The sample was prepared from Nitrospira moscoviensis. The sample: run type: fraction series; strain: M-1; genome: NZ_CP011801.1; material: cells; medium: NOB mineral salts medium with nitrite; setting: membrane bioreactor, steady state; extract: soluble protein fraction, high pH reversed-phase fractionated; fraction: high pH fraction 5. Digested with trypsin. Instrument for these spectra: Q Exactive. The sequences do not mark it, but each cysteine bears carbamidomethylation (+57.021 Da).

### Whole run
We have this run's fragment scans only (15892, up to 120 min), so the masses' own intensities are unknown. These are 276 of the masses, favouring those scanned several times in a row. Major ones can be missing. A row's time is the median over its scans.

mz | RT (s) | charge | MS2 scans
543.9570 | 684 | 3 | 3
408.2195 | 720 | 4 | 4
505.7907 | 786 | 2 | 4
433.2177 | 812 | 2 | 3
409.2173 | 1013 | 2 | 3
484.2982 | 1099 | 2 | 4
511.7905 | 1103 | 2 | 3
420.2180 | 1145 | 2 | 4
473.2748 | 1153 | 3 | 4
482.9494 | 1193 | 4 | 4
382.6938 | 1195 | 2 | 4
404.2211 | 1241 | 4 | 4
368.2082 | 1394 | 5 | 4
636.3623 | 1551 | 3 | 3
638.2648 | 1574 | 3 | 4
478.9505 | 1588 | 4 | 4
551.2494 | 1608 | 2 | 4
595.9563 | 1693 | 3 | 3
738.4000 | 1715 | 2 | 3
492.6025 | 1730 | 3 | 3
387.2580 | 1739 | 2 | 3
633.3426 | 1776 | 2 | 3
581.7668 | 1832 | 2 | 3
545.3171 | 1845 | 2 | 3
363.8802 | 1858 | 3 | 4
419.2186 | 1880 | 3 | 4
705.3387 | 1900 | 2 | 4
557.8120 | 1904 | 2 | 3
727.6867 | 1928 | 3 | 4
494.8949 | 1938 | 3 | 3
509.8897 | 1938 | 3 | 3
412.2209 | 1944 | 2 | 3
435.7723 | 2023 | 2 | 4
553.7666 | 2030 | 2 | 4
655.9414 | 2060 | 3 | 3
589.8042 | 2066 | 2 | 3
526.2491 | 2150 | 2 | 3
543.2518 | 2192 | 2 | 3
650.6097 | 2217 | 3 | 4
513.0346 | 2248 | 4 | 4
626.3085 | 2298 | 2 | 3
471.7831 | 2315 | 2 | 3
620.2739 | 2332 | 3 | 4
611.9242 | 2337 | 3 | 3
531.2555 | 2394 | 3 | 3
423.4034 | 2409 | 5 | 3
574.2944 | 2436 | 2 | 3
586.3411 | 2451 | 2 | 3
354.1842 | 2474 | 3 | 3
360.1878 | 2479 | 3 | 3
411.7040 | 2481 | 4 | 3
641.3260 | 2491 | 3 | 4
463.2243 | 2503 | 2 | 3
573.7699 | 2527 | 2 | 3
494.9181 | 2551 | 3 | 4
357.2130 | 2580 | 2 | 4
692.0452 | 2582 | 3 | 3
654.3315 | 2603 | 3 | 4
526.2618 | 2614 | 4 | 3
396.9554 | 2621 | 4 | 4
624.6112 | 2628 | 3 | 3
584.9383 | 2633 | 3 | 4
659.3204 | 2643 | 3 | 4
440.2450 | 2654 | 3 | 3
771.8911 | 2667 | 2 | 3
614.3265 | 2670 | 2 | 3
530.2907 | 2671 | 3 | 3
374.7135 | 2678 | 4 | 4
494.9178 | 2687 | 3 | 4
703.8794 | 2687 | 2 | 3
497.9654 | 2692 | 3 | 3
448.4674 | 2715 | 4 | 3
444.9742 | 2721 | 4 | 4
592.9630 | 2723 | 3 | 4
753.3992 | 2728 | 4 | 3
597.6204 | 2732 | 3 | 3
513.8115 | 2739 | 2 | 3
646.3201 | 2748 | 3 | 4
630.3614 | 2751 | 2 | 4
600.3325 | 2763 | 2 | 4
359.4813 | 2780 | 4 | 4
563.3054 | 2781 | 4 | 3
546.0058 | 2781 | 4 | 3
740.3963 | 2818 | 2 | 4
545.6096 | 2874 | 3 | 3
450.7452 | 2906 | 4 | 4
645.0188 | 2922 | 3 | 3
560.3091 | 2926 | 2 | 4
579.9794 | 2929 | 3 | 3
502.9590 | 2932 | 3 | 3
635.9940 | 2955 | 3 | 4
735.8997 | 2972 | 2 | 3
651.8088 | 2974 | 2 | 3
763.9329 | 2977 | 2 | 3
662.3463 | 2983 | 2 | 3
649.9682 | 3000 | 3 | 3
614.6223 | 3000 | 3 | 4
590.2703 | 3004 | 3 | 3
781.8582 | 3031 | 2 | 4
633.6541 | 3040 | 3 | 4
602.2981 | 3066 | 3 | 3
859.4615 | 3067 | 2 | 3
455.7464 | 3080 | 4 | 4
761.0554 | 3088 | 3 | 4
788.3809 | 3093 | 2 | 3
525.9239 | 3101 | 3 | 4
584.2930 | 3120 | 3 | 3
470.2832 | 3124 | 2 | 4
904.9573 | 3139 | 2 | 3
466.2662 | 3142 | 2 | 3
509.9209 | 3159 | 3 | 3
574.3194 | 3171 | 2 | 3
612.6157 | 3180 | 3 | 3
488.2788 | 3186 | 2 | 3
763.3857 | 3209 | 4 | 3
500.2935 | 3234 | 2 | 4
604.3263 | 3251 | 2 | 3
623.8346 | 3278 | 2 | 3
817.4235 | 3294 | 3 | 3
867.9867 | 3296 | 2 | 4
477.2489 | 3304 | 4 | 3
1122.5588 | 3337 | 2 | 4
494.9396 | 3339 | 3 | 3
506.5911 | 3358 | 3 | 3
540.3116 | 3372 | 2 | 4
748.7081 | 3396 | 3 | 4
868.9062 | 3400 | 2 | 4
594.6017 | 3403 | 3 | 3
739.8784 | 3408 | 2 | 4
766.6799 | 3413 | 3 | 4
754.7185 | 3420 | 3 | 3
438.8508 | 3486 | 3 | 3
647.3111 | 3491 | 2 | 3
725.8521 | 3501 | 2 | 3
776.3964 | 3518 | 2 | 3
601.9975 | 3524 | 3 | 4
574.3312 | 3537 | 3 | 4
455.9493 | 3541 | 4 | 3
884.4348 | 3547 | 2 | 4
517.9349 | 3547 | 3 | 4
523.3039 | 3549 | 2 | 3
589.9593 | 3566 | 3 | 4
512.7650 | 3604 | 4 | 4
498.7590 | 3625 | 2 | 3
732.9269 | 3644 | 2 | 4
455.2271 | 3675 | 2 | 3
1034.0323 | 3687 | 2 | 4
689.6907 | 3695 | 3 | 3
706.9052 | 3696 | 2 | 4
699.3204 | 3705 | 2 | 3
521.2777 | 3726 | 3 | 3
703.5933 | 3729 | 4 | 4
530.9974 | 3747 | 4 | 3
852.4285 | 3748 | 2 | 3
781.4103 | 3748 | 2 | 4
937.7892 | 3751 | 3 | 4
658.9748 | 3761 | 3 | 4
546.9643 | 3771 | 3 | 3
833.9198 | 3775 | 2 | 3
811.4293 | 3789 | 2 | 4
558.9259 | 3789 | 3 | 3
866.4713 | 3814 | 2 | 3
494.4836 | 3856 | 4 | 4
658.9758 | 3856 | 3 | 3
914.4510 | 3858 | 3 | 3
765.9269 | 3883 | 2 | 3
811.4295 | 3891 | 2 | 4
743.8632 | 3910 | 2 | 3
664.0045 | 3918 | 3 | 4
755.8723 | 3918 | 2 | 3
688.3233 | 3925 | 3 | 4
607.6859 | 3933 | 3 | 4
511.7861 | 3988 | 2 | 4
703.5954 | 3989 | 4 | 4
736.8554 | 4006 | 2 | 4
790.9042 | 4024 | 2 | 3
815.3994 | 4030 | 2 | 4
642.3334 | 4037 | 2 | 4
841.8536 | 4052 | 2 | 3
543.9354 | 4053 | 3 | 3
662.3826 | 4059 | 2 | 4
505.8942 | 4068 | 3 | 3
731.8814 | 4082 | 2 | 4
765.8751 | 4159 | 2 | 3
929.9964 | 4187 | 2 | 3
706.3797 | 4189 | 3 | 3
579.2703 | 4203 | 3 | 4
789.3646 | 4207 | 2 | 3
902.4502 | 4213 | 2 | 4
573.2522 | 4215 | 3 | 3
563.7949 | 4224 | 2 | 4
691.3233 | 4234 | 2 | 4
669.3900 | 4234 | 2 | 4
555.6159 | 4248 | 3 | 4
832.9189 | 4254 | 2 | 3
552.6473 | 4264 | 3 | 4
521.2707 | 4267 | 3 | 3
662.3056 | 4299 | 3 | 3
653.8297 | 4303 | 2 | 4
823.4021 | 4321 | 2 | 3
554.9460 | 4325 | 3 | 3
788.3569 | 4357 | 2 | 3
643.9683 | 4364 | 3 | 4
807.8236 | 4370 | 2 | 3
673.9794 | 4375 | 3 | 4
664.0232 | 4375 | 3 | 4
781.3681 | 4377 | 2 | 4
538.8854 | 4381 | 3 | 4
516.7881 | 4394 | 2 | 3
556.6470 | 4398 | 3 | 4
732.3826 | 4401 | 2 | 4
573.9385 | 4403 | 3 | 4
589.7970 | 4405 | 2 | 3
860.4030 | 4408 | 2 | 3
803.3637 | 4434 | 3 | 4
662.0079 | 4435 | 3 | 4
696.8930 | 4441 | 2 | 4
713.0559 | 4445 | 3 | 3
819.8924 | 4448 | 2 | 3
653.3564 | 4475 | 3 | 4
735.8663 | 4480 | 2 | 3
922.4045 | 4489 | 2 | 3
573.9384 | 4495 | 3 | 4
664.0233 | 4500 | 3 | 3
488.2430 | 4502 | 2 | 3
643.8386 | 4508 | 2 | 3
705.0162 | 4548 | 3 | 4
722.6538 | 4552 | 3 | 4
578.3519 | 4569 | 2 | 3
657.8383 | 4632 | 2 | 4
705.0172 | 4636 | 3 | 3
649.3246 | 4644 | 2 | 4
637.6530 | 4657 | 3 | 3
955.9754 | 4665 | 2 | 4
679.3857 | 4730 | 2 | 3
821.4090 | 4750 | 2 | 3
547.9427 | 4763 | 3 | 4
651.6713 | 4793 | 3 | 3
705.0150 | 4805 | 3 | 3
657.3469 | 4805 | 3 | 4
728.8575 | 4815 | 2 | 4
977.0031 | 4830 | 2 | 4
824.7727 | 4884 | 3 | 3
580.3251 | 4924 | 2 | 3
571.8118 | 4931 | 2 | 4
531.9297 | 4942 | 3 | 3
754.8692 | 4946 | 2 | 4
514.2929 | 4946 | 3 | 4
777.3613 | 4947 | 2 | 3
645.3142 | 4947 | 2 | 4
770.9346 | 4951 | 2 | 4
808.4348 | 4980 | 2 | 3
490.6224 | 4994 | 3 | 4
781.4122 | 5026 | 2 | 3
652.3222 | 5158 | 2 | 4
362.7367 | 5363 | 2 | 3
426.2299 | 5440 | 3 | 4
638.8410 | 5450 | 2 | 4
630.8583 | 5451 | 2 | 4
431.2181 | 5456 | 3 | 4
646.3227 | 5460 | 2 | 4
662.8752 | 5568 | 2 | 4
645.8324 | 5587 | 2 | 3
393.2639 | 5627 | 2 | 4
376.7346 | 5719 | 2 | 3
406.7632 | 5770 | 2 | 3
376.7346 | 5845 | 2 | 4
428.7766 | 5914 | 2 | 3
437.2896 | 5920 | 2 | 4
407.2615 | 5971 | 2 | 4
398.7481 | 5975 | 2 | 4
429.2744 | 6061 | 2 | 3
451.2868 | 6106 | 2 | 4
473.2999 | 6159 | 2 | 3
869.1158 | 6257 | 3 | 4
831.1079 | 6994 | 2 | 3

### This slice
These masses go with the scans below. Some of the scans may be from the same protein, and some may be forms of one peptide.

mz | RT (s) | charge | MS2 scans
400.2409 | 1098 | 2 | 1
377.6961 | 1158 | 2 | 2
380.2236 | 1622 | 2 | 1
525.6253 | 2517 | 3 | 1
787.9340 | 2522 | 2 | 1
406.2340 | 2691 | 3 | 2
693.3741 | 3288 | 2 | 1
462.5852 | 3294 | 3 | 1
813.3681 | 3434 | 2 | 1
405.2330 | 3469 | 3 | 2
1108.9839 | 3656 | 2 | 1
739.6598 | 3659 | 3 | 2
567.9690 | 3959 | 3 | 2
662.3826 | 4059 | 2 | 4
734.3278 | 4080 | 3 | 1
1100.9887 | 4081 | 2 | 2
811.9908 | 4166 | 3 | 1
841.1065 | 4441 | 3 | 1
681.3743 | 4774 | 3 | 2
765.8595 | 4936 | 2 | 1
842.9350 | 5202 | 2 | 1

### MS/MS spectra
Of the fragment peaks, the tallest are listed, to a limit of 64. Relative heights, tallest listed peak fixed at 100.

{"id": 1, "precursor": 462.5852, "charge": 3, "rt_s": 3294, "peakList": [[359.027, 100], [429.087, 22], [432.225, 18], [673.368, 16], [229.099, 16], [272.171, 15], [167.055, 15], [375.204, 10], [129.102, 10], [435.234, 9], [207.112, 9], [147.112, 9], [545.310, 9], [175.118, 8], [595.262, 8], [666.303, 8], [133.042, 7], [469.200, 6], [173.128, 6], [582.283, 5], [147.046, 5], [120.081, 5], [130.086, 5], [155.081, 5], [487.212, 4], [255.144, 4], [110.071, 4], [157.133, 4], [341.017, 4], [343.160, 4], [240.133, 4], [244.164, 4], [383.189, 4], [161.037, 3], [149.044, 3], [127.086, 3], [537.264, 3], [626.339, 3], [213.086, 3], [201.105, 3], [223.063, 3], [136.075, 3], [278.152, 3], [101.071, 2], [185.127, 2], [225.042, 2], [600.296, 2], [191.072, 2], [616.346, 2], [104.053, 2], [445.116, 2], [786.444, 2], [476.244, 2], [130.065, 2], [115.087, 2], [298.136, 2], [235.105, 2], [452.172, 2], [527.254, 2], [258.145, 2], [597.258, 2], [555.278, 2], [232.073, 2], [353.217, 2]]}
Assigned peaks: 147.112 y1 +K; 278.152 y2 +M; 375.204 y3 +P; 432.225 y4 +G; 545.310 y5 +L; 616.346 y6 +A; 673.368 y7 +G; 786.444 y8 +L; 258.145 b2 +EK; 487.212 b4 +ND; 600.296 b5 +L; 129.102 y1-H2O; 130.086 y1-NH3; 240.133 b2-H2O; 469.200 b4-H2O; 235.105 b4-H2O^2+; 582.283 b5-H2O; 343.160 internal NDL; 104.053 immonium M
Assignment: EKNDLLGALGPMK (0.99)

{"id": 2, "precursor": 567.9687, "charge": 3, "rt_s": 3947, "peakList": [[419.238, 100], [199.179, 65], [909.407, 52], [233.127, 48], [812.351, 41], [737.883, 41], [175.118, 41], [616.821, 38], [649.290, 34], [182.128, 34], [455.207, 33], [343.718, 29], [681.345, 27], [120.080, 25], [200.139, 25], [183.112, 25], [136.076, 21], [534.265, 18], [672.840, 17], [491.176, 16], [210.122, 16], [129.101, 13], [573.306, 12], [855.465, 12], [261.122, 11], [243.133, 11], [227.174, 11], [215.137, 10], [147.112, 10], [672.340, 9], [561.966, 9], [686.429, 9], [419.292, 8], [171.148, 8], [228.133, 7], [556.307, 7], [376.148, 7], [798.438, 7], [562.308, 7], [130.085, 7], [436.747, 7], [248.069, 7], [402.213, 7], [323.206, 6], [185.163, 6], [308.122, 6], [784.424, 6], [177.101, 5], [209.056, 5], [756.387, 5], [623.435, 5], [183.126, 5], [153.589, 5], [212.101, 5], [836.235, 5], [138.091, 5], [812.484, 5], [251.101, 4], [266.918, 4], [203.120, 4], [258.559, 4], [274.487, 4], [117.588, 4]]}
Assigned peaks: 175.118 y1 +R; 686.429 y5; 343.718 y5^2+; 436.747 y7^2+ +AD; 573.306 y9^2+ +CL; 616.821 y10^2+ +S; 681.345 y11^2+ +E; 737.883 y12^2+ +L; 228.133 b2 +QV; 784.424 y6-NH3; 855.465 y7-NH3; 672.340 y11-H2O^2+; 210.122 b2-H2O; 323.206 b3-H2O; 200.139 a2; 561.966 p-H2O^3+
Assignment: QVLESCLADLELRR (0.99)
Probable second peptide in the scan: LIPYDDPFR [z=2] - 227.174 b2; 419.238 y3; 534.265 y4; 649.290 y5; 812.351 y6; 909.407 y7

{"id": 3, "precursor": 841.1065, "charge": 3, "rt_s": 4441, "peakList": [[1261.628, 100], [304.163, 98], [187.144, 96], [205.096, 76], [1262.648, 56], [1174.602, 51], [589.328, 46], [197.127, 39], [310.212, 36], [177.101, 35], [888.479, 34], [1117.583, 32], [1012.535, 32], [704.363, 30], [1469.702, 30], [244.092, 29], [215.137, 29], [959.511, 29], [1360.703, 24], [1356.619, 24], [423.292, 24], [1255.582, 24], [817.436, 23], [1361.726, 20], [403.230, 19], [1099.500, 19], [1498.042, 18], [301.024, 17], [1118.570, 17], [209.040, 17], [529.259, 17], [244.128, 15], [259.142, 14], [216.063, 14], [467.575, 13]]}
Assigned peaks: 1099.500 y10; 1255.582 y12 +GV; 1356.619 y13 +T; 1469.702 y14 +L; 215.137 b2 +TL; 529.259 b5 +DQA; 197.127 b2-H2O; 187.144 a2; 310.212 internal PVI; 423.292 internal PVII
Assignment: TLDQATPVIILTGVGTEEHEAQAK (0.90)

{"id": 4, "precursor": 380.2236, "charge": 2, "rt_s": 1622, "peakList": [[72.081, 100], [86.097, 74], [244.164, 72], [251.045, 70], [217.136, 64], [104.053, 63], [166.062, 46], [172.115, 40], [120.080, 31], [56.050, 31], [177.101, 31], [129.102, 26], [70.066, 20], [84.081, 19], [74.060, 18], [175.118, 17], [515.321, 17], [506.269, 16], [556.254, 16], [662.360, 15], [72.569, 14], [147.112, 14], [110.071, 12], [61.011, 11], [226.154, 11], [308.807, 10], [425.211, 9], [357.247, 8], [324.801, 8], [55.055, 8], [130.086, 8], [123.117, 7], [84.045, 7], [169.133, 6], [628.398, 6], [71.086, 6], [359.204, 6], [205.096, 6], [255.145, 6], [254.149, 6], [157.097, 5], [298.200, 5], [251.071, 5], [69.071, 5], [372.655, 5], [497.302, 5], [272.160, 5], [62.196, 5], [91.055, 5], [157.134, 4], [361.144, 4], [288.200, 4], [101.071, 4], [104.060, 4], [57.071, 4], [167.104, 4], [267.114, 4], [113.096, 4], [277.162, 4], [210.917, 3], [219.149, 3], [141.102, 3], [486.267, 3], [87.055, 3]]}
Assigned peaks: 147.112 y1 +K; 244.164 y2 +P; 357.247 y3 +L; 515.321 y5 +GT; 628.398 y6 +I; 129.102 y1-H2O; 130.086 y1-NH3; 226.154 y2-H2O; 497.302 y5-H2O; 217.136 a2; 254.149 internal IGT-H2O; 272.160 internal IGT; 70.066 immonium P; 74.060 immonium T; 84.081 immonium K-NH3; 86.097 immonium L/I; 104.053 immonium M
Assignment: MIGTLPK (0.99)

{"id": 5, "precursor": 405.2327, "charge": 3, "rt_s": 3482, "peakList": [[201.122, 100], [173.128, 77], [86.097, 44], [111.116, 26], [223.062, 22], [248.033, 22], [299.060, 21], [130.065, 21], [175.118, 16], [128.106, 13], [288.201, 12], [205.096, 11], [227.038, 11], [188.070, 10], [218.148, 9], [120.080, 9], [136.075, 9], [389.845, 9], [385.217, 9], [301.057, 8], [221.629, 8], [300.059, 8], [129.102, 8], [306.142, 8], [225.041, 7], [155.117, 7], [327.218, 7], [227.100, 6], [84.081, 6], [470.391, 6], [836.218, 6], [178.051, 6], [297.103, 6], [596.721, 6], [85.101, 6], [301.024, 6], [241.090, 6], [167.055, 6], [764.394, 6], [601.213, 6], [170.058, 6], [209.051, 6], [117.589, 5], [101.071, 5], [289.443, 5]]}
Assigned peaks: no assignments
Assignment: no peptide assigned

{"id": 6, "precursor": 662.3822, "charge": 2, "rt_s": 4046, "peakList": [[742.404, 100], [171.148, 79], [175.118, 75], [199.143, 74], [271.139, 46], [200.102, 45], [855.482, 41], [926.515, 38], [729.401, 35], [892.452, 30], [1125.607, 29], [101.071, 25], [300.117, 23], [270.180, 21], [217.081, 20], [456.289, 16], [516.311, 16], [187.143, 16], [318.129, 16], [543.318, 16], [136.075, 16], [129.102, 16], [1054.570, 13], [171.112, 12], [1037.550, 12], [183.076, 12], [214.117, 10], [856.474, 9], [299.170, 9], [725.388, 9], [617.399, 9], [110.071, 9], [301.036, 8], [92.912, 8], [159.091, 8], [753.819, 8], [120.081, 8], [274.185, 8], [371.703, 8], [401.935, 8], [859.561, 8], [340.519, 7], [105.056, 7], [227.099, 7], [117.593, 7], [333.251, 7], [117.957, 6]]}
Assigned peaks: 175.118 y1 +R; 516.311 y4 +LLD; 742.404 y6 +PE; 371.703 y6^2+; 855.482 y7 +L; 926.515 y8 +A; 1054.570 y9 +Q; 1125.607 y10 +A; 199.143 b2 +VV; 270.180 b3 +A; 725.388 y6-NH3; 1037.550 y9-NH3; 171.148 a2; 171.112 internal VA; 200.102 internal AQ; 227.099 internal PE; 271.139 internal AQA; 299.170 internal VAQ; 101.071 immonium Q
Assignment: VVAQALPELLDR (0.99)
Probable second peptide in the scan: TDTLYWSPALR [z=2] - 217.081 b2; 318.129 b3; 456.289 y4; 543.318 y5; 729.401 y6

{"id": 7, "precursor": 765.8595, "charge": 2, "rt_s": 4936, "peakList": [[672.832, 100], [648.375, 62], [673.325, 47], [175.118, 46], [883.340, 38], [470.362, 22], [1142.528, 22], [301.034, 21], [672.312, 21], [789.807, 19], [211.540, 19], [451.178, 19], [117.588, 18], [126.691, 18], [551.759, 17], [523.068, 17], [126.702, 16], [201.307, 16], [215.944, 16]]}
Assigned peaks: no assignments
Assignment: not identified

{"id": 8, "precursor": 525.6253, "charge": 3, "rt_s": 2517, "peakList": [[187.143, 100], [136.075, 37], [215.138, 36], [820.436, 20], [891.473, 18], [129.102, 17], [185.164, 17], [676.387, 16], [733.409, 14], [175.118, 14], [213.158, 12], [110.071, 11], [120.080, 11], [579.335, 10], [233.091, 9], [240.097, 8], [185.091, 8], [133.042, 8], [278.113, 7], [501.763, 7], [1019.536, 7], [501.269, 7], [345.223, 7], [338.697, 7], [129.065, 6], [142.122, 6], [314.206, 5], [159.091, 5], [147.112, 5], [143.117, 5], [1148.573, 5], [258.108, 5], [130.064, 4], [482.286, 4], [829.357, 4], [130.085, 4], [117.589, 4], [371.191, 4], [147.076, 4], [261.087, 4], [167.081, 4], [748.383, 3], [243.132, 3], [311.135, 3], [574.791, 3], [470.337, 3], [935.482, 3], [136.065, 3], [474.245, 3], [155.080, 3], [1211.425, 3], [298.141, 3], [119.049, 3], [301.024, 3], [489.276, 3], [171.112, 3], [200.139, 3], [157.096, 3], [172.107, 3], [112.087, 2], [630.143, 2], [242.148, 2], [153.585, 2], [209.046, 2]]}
Assigned peaks: 175.118 y1 +R; 345.223 y3 +GL; 482.286 y4 +H; 579.335 y5 +P; 676.387 y6 +P; 338.697 y6^2+; 733.409 y7 +G; 820.436 y8 +S; 891.473 y9 +A; 1019.536 y10 +Q; 1148.573 y11 +E; 574.791 y11^2+; 215.138 b2 +TI; 314.206 b3 +V; 501.269 y10-H2O^2+; 501.763 y10-NH3^2+; 187.143 a2; 143.117 internal GL-CO; 155.080 internal GP; 171.112 internal GL; 185.164 internal IV-CO; 213.158 internal IV; 240.097 internal EQ-H2O; 243.132 internal LE; 258.108 internal EQ; 371.191 internal LEQ; 110.071 immonium H; 112.087 immonium R-NH3
Assignment: TIVLEQASGPPHGLR (0.99)

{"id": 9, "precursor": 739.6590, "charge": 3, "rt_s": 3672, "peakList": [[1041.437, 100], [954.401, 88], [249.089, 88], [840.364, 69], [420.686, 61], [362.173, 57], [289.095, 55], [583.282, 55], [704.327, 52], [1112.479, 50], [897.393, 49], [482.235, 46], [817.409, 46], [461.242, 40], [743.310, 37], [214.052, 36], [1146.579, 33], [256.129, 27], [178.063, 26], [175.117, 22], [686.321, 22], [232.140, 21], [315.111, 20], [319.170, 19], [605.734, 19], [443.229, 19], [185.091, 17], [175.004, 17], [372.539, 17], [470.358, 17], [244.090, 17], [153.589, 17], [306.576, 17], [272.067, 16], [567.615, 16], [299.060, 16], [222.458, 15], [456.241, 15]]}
Assigned peaks: 175.117 y1 +R; 232.140 y2 +G; 319.170 y3 +S; 482.235 y4 +Y; 583.282 y5 +T; 743.310 y6 +C; 840.364 y7 +P; 420.686 y7^2+; 897.393 y8 +G; 954.401 y9 +G; 1041.437 y10 +S; 1112.479 y11 +A; 249.089 b2 +TM(ox); 362.173 b3 +L; 461.242 b4 +V; 704.327 b6 +DQ; 817.409 b7 +I; 185.091 b2-CH4SO; 443.229 b4-H2O; 686.321 b6-H2O; 244.090 internal DQ; 289.095 internal CQ; 315.111 internal GPC; 456.241 internal LVDQ
Assignment: TM(ox)LVDQICQASGGPCTYSGR (0.99)

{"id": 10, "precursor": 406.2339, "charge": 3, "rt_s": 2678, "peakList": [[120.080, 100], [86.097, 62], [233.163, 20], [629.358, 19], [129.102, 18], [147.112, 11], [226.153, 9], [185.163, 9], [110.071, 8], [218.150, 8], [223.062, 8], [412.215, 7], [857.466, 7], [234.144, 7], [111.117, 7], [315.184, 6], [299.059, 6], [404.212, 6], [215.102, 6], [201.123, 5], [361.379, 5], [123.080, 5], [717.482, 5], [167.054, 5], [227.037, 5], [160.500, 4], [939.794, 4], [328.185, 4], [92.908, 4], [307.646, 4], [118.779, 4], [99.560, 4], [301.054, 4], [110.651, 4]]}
Assigned peaks: 147.112 y1 +K; 218.150 y2 +A; 404.212 y4 +GE; 629.358 y6 +PK; 315.184 y6^2+; 857.466 y8 +DI; 129.102 y1-H2O; 201.123 y2-NH3; 233.163 a2; 215.102 internal VD; 226.153 internal PK; 328.185 internal LVD; 412.215 internal PKGE; 86.097 immonium L/I; 120.080 immonium F
Assignment: FLVDIPKGEAK (0.99)

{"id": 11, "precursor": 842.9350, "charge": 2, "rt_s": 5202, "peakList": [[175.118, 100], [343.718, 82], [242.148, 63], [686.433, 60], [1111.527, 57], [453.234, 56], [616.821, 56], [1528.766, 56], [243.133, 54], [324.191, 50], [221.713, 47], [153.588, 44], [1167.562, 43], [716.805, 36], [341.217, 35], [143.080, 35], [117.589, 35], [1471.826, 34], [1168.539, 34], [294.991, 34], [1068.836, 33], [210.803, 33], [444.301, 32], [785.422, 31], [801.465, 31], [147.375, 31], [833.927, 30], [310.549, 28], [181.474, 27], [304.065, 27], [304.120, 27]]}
Compared with scan 2, this peptide measures about 17.03 Da lighter. Shared peaks include scan 2's y1, y5 and y10^2+.
Assigned peaks: 175.118 y1 +R; 444.301 y3 +LR; 686.433 y5 +LE; 801.465 y6 +D; 616.821 y10^2+; 324.191 b3 +(pyro)-QVL; 453.234 b4 +E; 833.927 p-H2O^2+
Assignment: (pyro)-QVLESCLADLELRR (0.90)

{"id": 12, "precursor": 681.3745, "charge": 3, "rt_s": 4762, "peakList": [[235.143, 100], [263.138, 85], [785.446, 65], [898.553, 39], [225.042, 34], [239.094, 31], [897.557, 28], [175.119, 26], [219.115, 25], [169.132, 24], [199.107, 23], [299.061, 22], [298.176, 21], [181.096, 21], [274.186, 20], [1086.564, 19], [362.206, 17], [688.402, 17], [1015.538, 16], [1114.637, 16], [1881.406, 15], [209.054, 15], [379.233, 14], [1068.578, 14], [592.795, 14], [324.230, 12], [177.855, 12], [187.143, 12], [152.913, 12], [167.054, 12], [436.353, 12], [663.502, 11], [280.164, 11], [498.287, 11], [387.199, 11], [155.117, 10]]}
Assigned peaks: 175.119 y1 +R; 274.186 y2 +V; 688.402 y6; 785.446 y7 +P; 1015.538 y9 +ET; 1086.564 y10 +A; 263.138 b2 +VY; 362.206 b3 +V; 235.143 a2; 181.096 internal PT-H2O; 199.107 internal PT; 280.164 internal VPT-H2O; 298.176 internal VPT
Assignment: VYVPTPVTVAETPTLAEVR (0.90)

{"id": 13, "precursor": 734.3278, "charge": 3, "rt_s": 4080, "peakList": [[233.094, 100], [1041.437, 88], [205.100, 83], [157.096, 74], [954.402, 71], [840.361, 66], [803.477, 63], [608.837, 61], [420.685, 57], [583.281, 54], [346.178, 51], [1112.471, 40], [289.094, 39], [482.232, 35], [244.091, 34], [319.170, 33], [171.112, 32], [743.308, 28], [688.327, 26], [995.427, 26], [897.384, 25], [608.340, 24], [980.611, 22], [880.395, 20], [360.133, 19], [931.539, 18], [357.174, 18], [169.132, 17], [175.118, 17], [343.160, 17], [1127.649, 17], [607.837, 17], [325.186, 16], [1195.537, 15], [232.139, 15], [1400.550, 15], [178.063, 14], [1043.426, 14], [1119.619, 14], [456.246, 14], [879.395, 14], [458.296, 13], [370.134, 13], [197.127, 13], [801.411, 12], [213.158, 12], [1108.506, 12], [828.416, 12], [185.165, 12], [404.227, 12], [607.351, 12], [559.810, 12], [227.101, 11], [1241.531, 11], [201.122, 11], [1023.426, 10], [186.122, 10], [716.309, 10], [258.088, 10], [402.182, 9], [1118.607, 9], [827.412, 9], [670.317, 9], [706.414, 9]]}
Compared with scan 9, the neutral mass is about 15.99 Da lighter. Recurring here: scan 9's y5, y6, y7, y7^2+, y8, y9, y10 and y11. Shifted by that mass: scan 9's b2 to 233.094, b3 to 346.178, b6 to 688.327, b7 to 801.411.
Assigned peaks: 175.118 y1 +R; 232.139 y2 +G; 319.170 y3 +S; 482.232 y4 +Y; 583.281 y5 +T; 743.308 y6 +C; 840.361 y7 +P; 420.685 y7^2+; 897.384 y8 +G; 954.402 y9 +G; 1041.437 y10 +S; 1112.471 y11 +A; 1400.550 y13 +CQ; 233.094 b2 +TM; 346.178 b3 +L; 688.327 b6 +VDQ; 801.411 b7 +I; 1023.426 y10-H2O; 670.317 b6-H2O; 205.100 a2; 185.165 internal LV-CO; 213.158 internal LV; 244.091 internal DQ; 258.088 internal PC; 289.094 internal CQ; 343.160 internal VDQ; 357.174 internal DQI; 360.133 internal CQA
Assignment: TMLVDQICQASGGPCTYSGR (0.99)

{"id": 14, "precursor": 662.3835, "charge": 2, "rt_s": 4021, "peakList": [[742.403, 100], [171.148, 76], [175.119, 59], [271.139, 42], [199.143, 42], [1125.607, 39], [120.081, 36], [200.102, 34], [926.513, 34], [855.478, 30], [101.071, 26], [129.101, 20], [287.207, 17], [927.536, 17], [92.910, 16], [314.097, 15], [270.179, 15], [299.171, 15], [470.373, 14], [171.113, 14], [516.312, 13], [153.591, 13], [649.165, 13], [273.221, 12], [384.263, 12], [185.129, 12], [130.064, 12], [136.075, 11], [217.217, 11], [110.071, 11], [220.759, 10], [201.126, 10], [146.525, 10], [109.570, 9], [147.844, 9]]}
Same precursor as scan 6 and at about the same time. The peaks in common include scan 6's b2, b3, y1, y4, y6, y7, y8 and y10.
Assigned peaks: 175.119 y1 +R; 516.312 y4 +LLD; 742.403 y6 +PE; 855.478 y7 +L; 926.513 y8 +A; 1125.607 y10 +AQ; 199.143 b2 +VV; 270.179 b3 +A; 171.148 a2; 171.113 internal VA; 185.129 internal AL; 200.102 internal AQ; 271.139 internal AQA; 299.171 internal VAQ; 101.071 immonium Q
Assignment: VVAQALPELLDR (0.99)

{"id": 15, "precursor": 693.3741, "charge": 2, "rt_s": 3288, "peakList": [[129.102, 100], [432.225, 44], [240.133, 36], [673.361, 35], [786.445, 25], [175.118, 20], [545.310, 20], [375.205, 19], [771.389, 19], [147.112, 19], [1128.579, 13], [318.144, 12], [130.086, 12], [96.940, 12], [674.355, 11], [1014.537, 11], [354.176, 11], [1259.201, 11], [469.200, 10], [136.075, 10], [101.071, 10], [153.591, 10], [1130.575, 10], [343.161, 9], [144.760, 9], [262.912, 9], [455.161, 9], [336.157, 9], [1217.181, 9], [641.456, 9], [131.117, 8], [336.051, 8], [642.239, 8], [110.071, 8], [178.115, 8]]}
The same neutral mass as scan 1, at another charge and at about the same time. The peaks in common include scan 1's y1, y3, y4, y5, y7 and y8.
Assigned peaks: 147.112 y1 +K; 375.205 y3 +PM; 432.225 y4 +G; 545.310 y5 +L; 673.361 y7 +GA; 786.445 y8 +L; 129.102 y1-H2O; 130.086 y1-NH3; 240.133 b2-H2O; 354.176 b3-H2O; 469.200 b4-H2O; 343.161 internal NDL
Assignment: EKNDLLGALGPMK (0.99)

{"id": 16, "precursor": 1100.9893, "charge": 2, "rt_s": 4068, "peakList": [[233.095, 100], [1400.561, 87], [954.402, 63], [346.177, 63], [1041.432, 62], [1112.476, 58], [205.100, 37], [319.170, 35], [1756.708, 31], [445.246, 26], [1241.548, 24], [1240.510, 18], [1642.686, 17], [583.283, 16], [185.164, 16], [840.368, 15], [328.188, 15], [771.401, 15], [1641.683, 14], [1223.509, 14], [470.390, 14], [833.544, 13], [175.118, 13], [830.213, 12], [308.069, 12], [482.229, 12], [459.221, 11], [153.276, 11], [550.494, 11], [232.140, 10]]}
Same neutral mass as scan 13, in a different charge state and at about the same time. The peaks in common include scan 13's y3, y4, y5, y7, y9, y10, y11 and y13.
Assigned peaks: 175.118 y1 +R; 232.140 y2 +G; 319.170 y3 +S; 482.229 y4 +Y; 583.283 y5 +T; 840.368 y7 +PC; 954.402 y9 +GG; 1041.432 y10 +S; 1112.476 y11 +A; 1240.510 y12 +Q; 1400.561 y13 +C; 1641.683 y15 +QI; 1756.708 y16 +D; 233.095 b2 +TM; 346.177 b3 +L; 445.246 b4 +V; 1223.509 y12-NH3; 205.100 a2; 459.221 internal MLVD; 1642.686 y15 M+1
Assignment: TMLVDQICQASGGPCTYSGR (0.99)

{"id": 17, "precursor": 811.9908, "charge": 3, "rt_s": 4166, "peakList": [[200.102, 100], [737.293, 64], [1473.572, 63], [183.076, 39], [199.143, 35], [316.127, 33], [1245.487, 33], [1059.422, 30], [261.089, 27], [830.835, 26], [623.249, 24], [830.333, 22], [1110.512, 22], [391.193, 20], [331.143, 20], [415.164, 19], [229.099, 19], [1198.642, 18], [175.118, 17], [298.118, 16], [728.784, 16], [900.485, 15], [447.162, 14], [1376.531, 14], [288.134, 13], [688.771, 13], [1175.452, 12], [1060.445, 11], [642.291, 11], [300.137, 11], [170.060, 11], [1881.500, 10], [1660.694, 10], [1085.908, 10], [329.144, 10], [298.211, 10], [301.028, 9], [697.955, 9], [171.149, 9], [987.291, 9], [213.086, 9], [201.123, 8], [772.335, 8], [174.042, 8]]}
Assigned peaks: 175.118 y1 +R; 391.193 y3 +SE; 642.291 y5 +NH; 1059.422 y8 +CQE; 1245.487 y10 +AD; 623.249 y10^2+; 1376.531 y11 +M; 688.771 y11^2+; 1473.572 y12 +P; 737.293 y12^2+; 830.333 y13^2+ +W; 200.102 b2 +AQ; 331.143 b3 +M; 728.784 y12-NH3^2+; 183.076 b2-NH3; 229.099 internal PM; 261.089 internal ME; 288.134 internal EW-CO; 298.118 internal EW-H2O; 300.137 internal PMA; 316.127 internal EW; 415.164 internal PMAD; 830.835 y13^2+ M+1
Assignment: AQMEWEWPMADCQENHSER (0.99)

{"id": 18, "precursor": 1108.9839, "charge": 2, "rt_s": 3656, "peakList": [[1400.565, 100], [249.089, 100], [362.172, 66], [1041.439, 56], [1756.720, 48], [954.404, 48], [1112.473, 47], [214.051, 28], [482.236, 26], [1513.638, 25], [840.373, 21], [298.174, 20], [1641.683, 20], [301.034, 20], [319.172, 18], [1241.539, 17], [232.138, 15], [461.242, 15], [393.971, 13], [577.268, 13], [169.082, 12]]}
Same neutral mass as scan 9, at another charge and at about the same time. The peaks in common include scan 9's b4, y2, y3, y4, y7, y9, y10 and y11.
Assigned peaks: 232.138 y2 +GR; 319.172 y3 +S; 482.236 y4 +Y; 840.373 y7 +PCT; 954.404 y9 +GG; 1041.439 y10 +S; 1112.473 y11 +A; 1400.565 y13 +CQ; 1513.638 y14 +I; 1641.683 y15 +Q; 1756.720 y16 +D; 249.089 b2 +TM(ox); 362.172 b3 +L; 461.242 b4 +V; 298.174 b3-CH4SO
Assignment: TM(ox)LVDQICQASGGPCTYSGR (0.99)

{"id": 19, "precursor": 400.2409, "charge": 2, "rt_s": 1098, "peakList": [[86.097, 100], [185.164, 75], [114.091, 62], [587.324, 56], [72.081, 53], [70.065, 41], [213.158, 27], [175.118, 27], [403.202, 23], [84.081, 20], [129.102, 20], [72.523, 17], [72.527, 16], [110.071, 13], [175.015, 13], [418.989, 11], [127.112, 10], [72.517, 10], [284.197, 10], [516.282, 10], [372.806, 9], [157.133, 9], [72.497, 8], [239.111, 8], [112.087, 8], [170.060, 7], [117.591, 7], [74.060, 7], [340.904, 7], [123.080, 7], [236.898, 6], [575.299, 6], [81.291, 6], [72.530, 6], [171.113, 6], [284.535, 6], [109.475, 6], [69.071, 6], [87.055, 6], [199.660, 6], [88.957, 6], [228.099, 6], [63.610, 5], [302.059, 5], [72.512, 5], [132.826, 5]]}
Assigned peaks: 175.118 y1 +R; 403.202 y4 +GGN; 516.282 y5 +I; 587.324 y6 +A; 213.158 b2 +LV; 284.197 b3 +A; 185.164 a2; 171.113 internal VA; 72.081 immonium V; 86.097 immonium L/I; 87.055 immonium N; 112.087 immonium R-NH3
Assignment: LVAIGGNR (0.95)

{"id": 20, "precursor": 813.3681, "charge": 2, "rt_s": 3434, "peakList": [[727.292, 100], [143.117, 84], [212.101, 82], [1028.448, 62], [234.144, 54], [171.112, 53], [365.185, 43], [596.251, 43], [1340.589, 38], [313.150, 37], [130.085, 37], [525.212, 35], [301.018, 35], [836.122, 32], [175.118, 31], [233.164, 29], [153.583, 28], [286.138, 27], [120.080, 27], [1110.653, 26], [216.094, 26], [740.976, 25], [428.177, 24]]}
Assigned peaks: 234.144 y2 +SK; 365.185 y3 +M; 525.212 y4 +C; 596.251 y5 +A; 727.292 y6 +M; 1028.448 y9 +TTV; 1340.589 y12 +PNT; 171.112 b2 +GL; 286.138 b3 +D; 130.085 y1-NH3; 143.117 a2; 212.101 internal PN; 313.150 internal PNT; 428.177 internal DPNT
Assignment: GLDPNTTTVMACMSK (0.99)

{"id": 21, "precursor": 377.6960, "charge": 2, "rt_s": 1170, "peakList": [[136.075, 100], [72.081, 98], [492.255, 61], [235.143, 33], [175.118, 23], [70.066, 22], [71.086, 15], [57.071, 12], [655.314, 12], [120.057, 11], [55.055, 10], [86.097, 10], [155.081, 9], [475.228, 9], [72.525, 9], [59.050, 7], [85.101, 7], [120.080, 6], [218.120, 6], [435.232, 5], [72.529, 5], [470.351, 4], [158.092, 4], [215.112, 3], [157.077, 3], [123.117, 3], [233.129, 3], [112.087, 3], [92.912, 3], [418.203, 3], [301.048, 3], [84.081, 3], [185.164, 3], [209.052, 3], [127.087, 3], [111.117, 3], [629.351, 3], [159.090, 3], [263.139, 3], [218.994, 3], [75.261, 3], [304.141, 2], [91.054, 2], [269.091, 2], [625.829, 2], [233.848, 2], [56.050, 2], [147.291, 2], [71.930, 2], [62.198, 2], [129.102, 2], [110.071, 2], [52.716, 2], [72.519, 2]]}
Assigned peaks: no assignments
Assignment: unknown

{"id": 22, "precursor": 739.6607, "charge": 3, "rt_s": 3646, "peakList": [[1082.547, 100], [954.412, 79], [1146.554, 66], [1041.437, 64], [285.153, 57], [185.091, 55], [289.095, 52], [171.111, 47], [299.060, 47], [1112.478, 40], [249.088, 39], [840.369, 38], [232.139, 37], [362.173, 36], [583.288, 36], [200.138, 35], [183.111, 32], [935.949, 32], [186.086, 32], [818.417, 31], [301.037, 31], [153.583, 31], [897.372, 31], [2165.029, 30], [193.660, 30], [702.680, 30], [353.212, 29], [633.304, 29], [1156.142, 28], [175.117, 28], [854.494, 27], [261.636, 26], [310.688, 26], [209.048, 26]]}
Same precursor as scan 9 and at about the same time. Shared peaks include that scan's y1, y2, y5, y7, y8, y9, y10 and y11.
Assigned peaks: 175.117 y1 +R; 232.139 y2 +G; 583.288 y5 +TYS; 840.369 y7 +PC; 897.372 y8 +G; 954.412 y9 +G; 1041.437 y10 +S; 1112.478 y11 +A; 249.088 b2 +TM(ox); 362.173 b3 +L; 185.091 b2-CH4SO
Assignment: TM(ox)LVDQICQASGGPCTYSGR (0.99)

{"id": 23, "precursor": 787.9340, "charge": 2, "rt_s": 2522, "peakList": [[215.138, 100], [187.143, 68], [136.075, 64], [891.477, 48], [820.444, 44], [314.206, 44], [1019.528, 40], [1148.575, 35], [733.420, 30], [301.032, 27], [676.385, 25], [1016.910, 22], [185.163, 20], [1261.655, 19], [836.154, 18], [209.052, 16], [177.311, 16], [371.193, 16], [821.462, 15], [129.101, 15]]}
The same neutral mass as scan 8, at another charge and at about the same time. The peaks in common include scan 8's b2, b3, y6, y8, y9, y10 and y11.
Assigned peaks: 676.385 y6; 820.444 y8 +SG; 891.477 y9 +A; 1019.528 y10 +Q; 1148.575 y11 +E; 1261.655 y12 +L; 215.138 b2 +TI; 314.206 b3 +V; 187.143 a2; 371.193 internal LEQ
Assignment: TIVLEQASGPPHGLR (0.99)

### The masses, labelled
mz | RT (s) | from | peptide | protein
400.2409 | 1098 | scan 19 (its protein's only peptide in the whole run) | LVAIGGNR | ureB (rests on one peptide)
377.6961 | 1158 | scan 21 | unknown | -
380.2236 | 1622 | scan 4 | MIGTLPK | Uncharacterized protein (A0A0K2GD88)
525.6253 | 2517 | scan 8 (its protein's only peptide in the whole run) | TIVLEQASGPPHGLR | Putative 2-octaprenyl-3-methyl-6-methoxy-1, 4-benzoquinol hydroxylase (A0A0K2GCY0) (rests on one peptide)
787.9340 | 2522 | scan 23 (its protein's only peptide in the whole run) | TIVLEQASGPPHGLR | Putative 2-octaprenyl-3-methyl-6-methoxy-1, 4-benzoquinol hydroxylase (A0A0K2GCY0) (rests on one peptide)
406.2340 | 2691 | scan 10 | FLVDIPKGEAK | Hemoglobin-like protein HbN (Modular protein) (Modular protein) (A0A0K2GHS1) (or a close relative)
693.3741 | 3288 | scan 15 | EKNDLLGALGPMK | Hemoglobin-like protein HbN (Modular protein) (Modular protein) (A0A0K2GHS1) (or a close relative)
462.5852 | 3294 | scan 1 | EKNDLLGALGPMK | Hemoglobin-like protein HbN (Modular protein) (Modular protein) (A0A0K2GHS1) (or a close relative)
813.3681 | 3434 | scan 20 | GLDPNTTTVMACMSK | CBS domain-containing protein (A0A0K2G9R5)
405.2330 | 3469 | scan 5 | unknown | -
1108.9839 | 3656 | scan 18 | TM(ox)LVDQICQASGGPCTYSGR | Hemoglobin-like protein HbN (Modular protein) (Modular protein) (A0A0K2GHS1) (or a close relative)
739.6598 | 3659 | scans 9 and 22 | TM(ox)LVDQICQASGGPCTYSGR | Hemoglobin-like protein HbN (Modular protein) (Modular protein) (A0A0K2GHS1) (or a close relative)
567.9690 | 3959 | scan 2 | QVLESCLADLELRR | CBS domain-containing protein (A0A0K2G9R5)
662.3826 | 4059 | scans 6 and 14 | VVAQALPELLDR | Uncharacterized protein (A0A0K2GD88)
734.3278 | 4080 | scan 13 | TMLVDQICQASGGPCTYSGR | Hemoglobin-like protein HbN (Modular protein) (Modular protein) (A0A0K2GHS1) (or a close relative)
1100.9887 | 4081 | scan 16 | TMLVDQICQASGGPCTYSGR | Hemoglobin-like protein HbN (Modular protein) (Modular protein) (A0A0K2GHS1) (or a close relative)
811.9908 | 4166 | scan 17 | AQMEWEWPMADCQENHSER | PilZ domain-containing protein (A0A0K2GG24)
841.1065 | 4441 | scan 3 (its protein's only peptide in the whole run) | TLDQATPVIILTGVGTEEHEAQAK | Putative transcriptional regulator ycf27 (A0A0K2G794) (rests on one peptide)
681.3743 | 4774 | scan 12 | VYVPTPVTVAETPTLAEVR | PilZ domain-containing protein (A0A0K2GG24)
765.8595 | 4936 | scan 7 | unknown | -
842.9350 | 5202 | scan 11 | (pyro)-QVLESCLADLELRR | CBS domain-containing protein (A0A0K2G9R5)

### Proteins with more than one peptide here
- Scans 1, 9, 10, 13, 15, 16, 18 and 22: 3 peptides of Hemoglobin-like protein HbN (Modular protein) (Modular protein) (NITMOv2_4131, A0A0K2GHS1). These scans cover residues 78-97, 133-145 and 173-183 of its 306 residues.
- Scans 2, 11 and 20: 2 peptides of CBS domain-containing protein (NITMOv2_1283, A0A0K2G9R5). These scans cover residues 128-141 and 218-232 of its 283 residues.
- Scans 4, 6 and 14: 2 peptides of Uncharacterized protein (NITMOv2_2497, A0A0K2GD88). These scans cover residues 6-12 and 39-50 of its 293 residues.
- Scans 12 and 17: 2 peptides of PilZ domain-containing protein (NITMOv2_3417, A0A0K2GG24). These scans cover residues 2-20 and 72-90 of its 114 residues.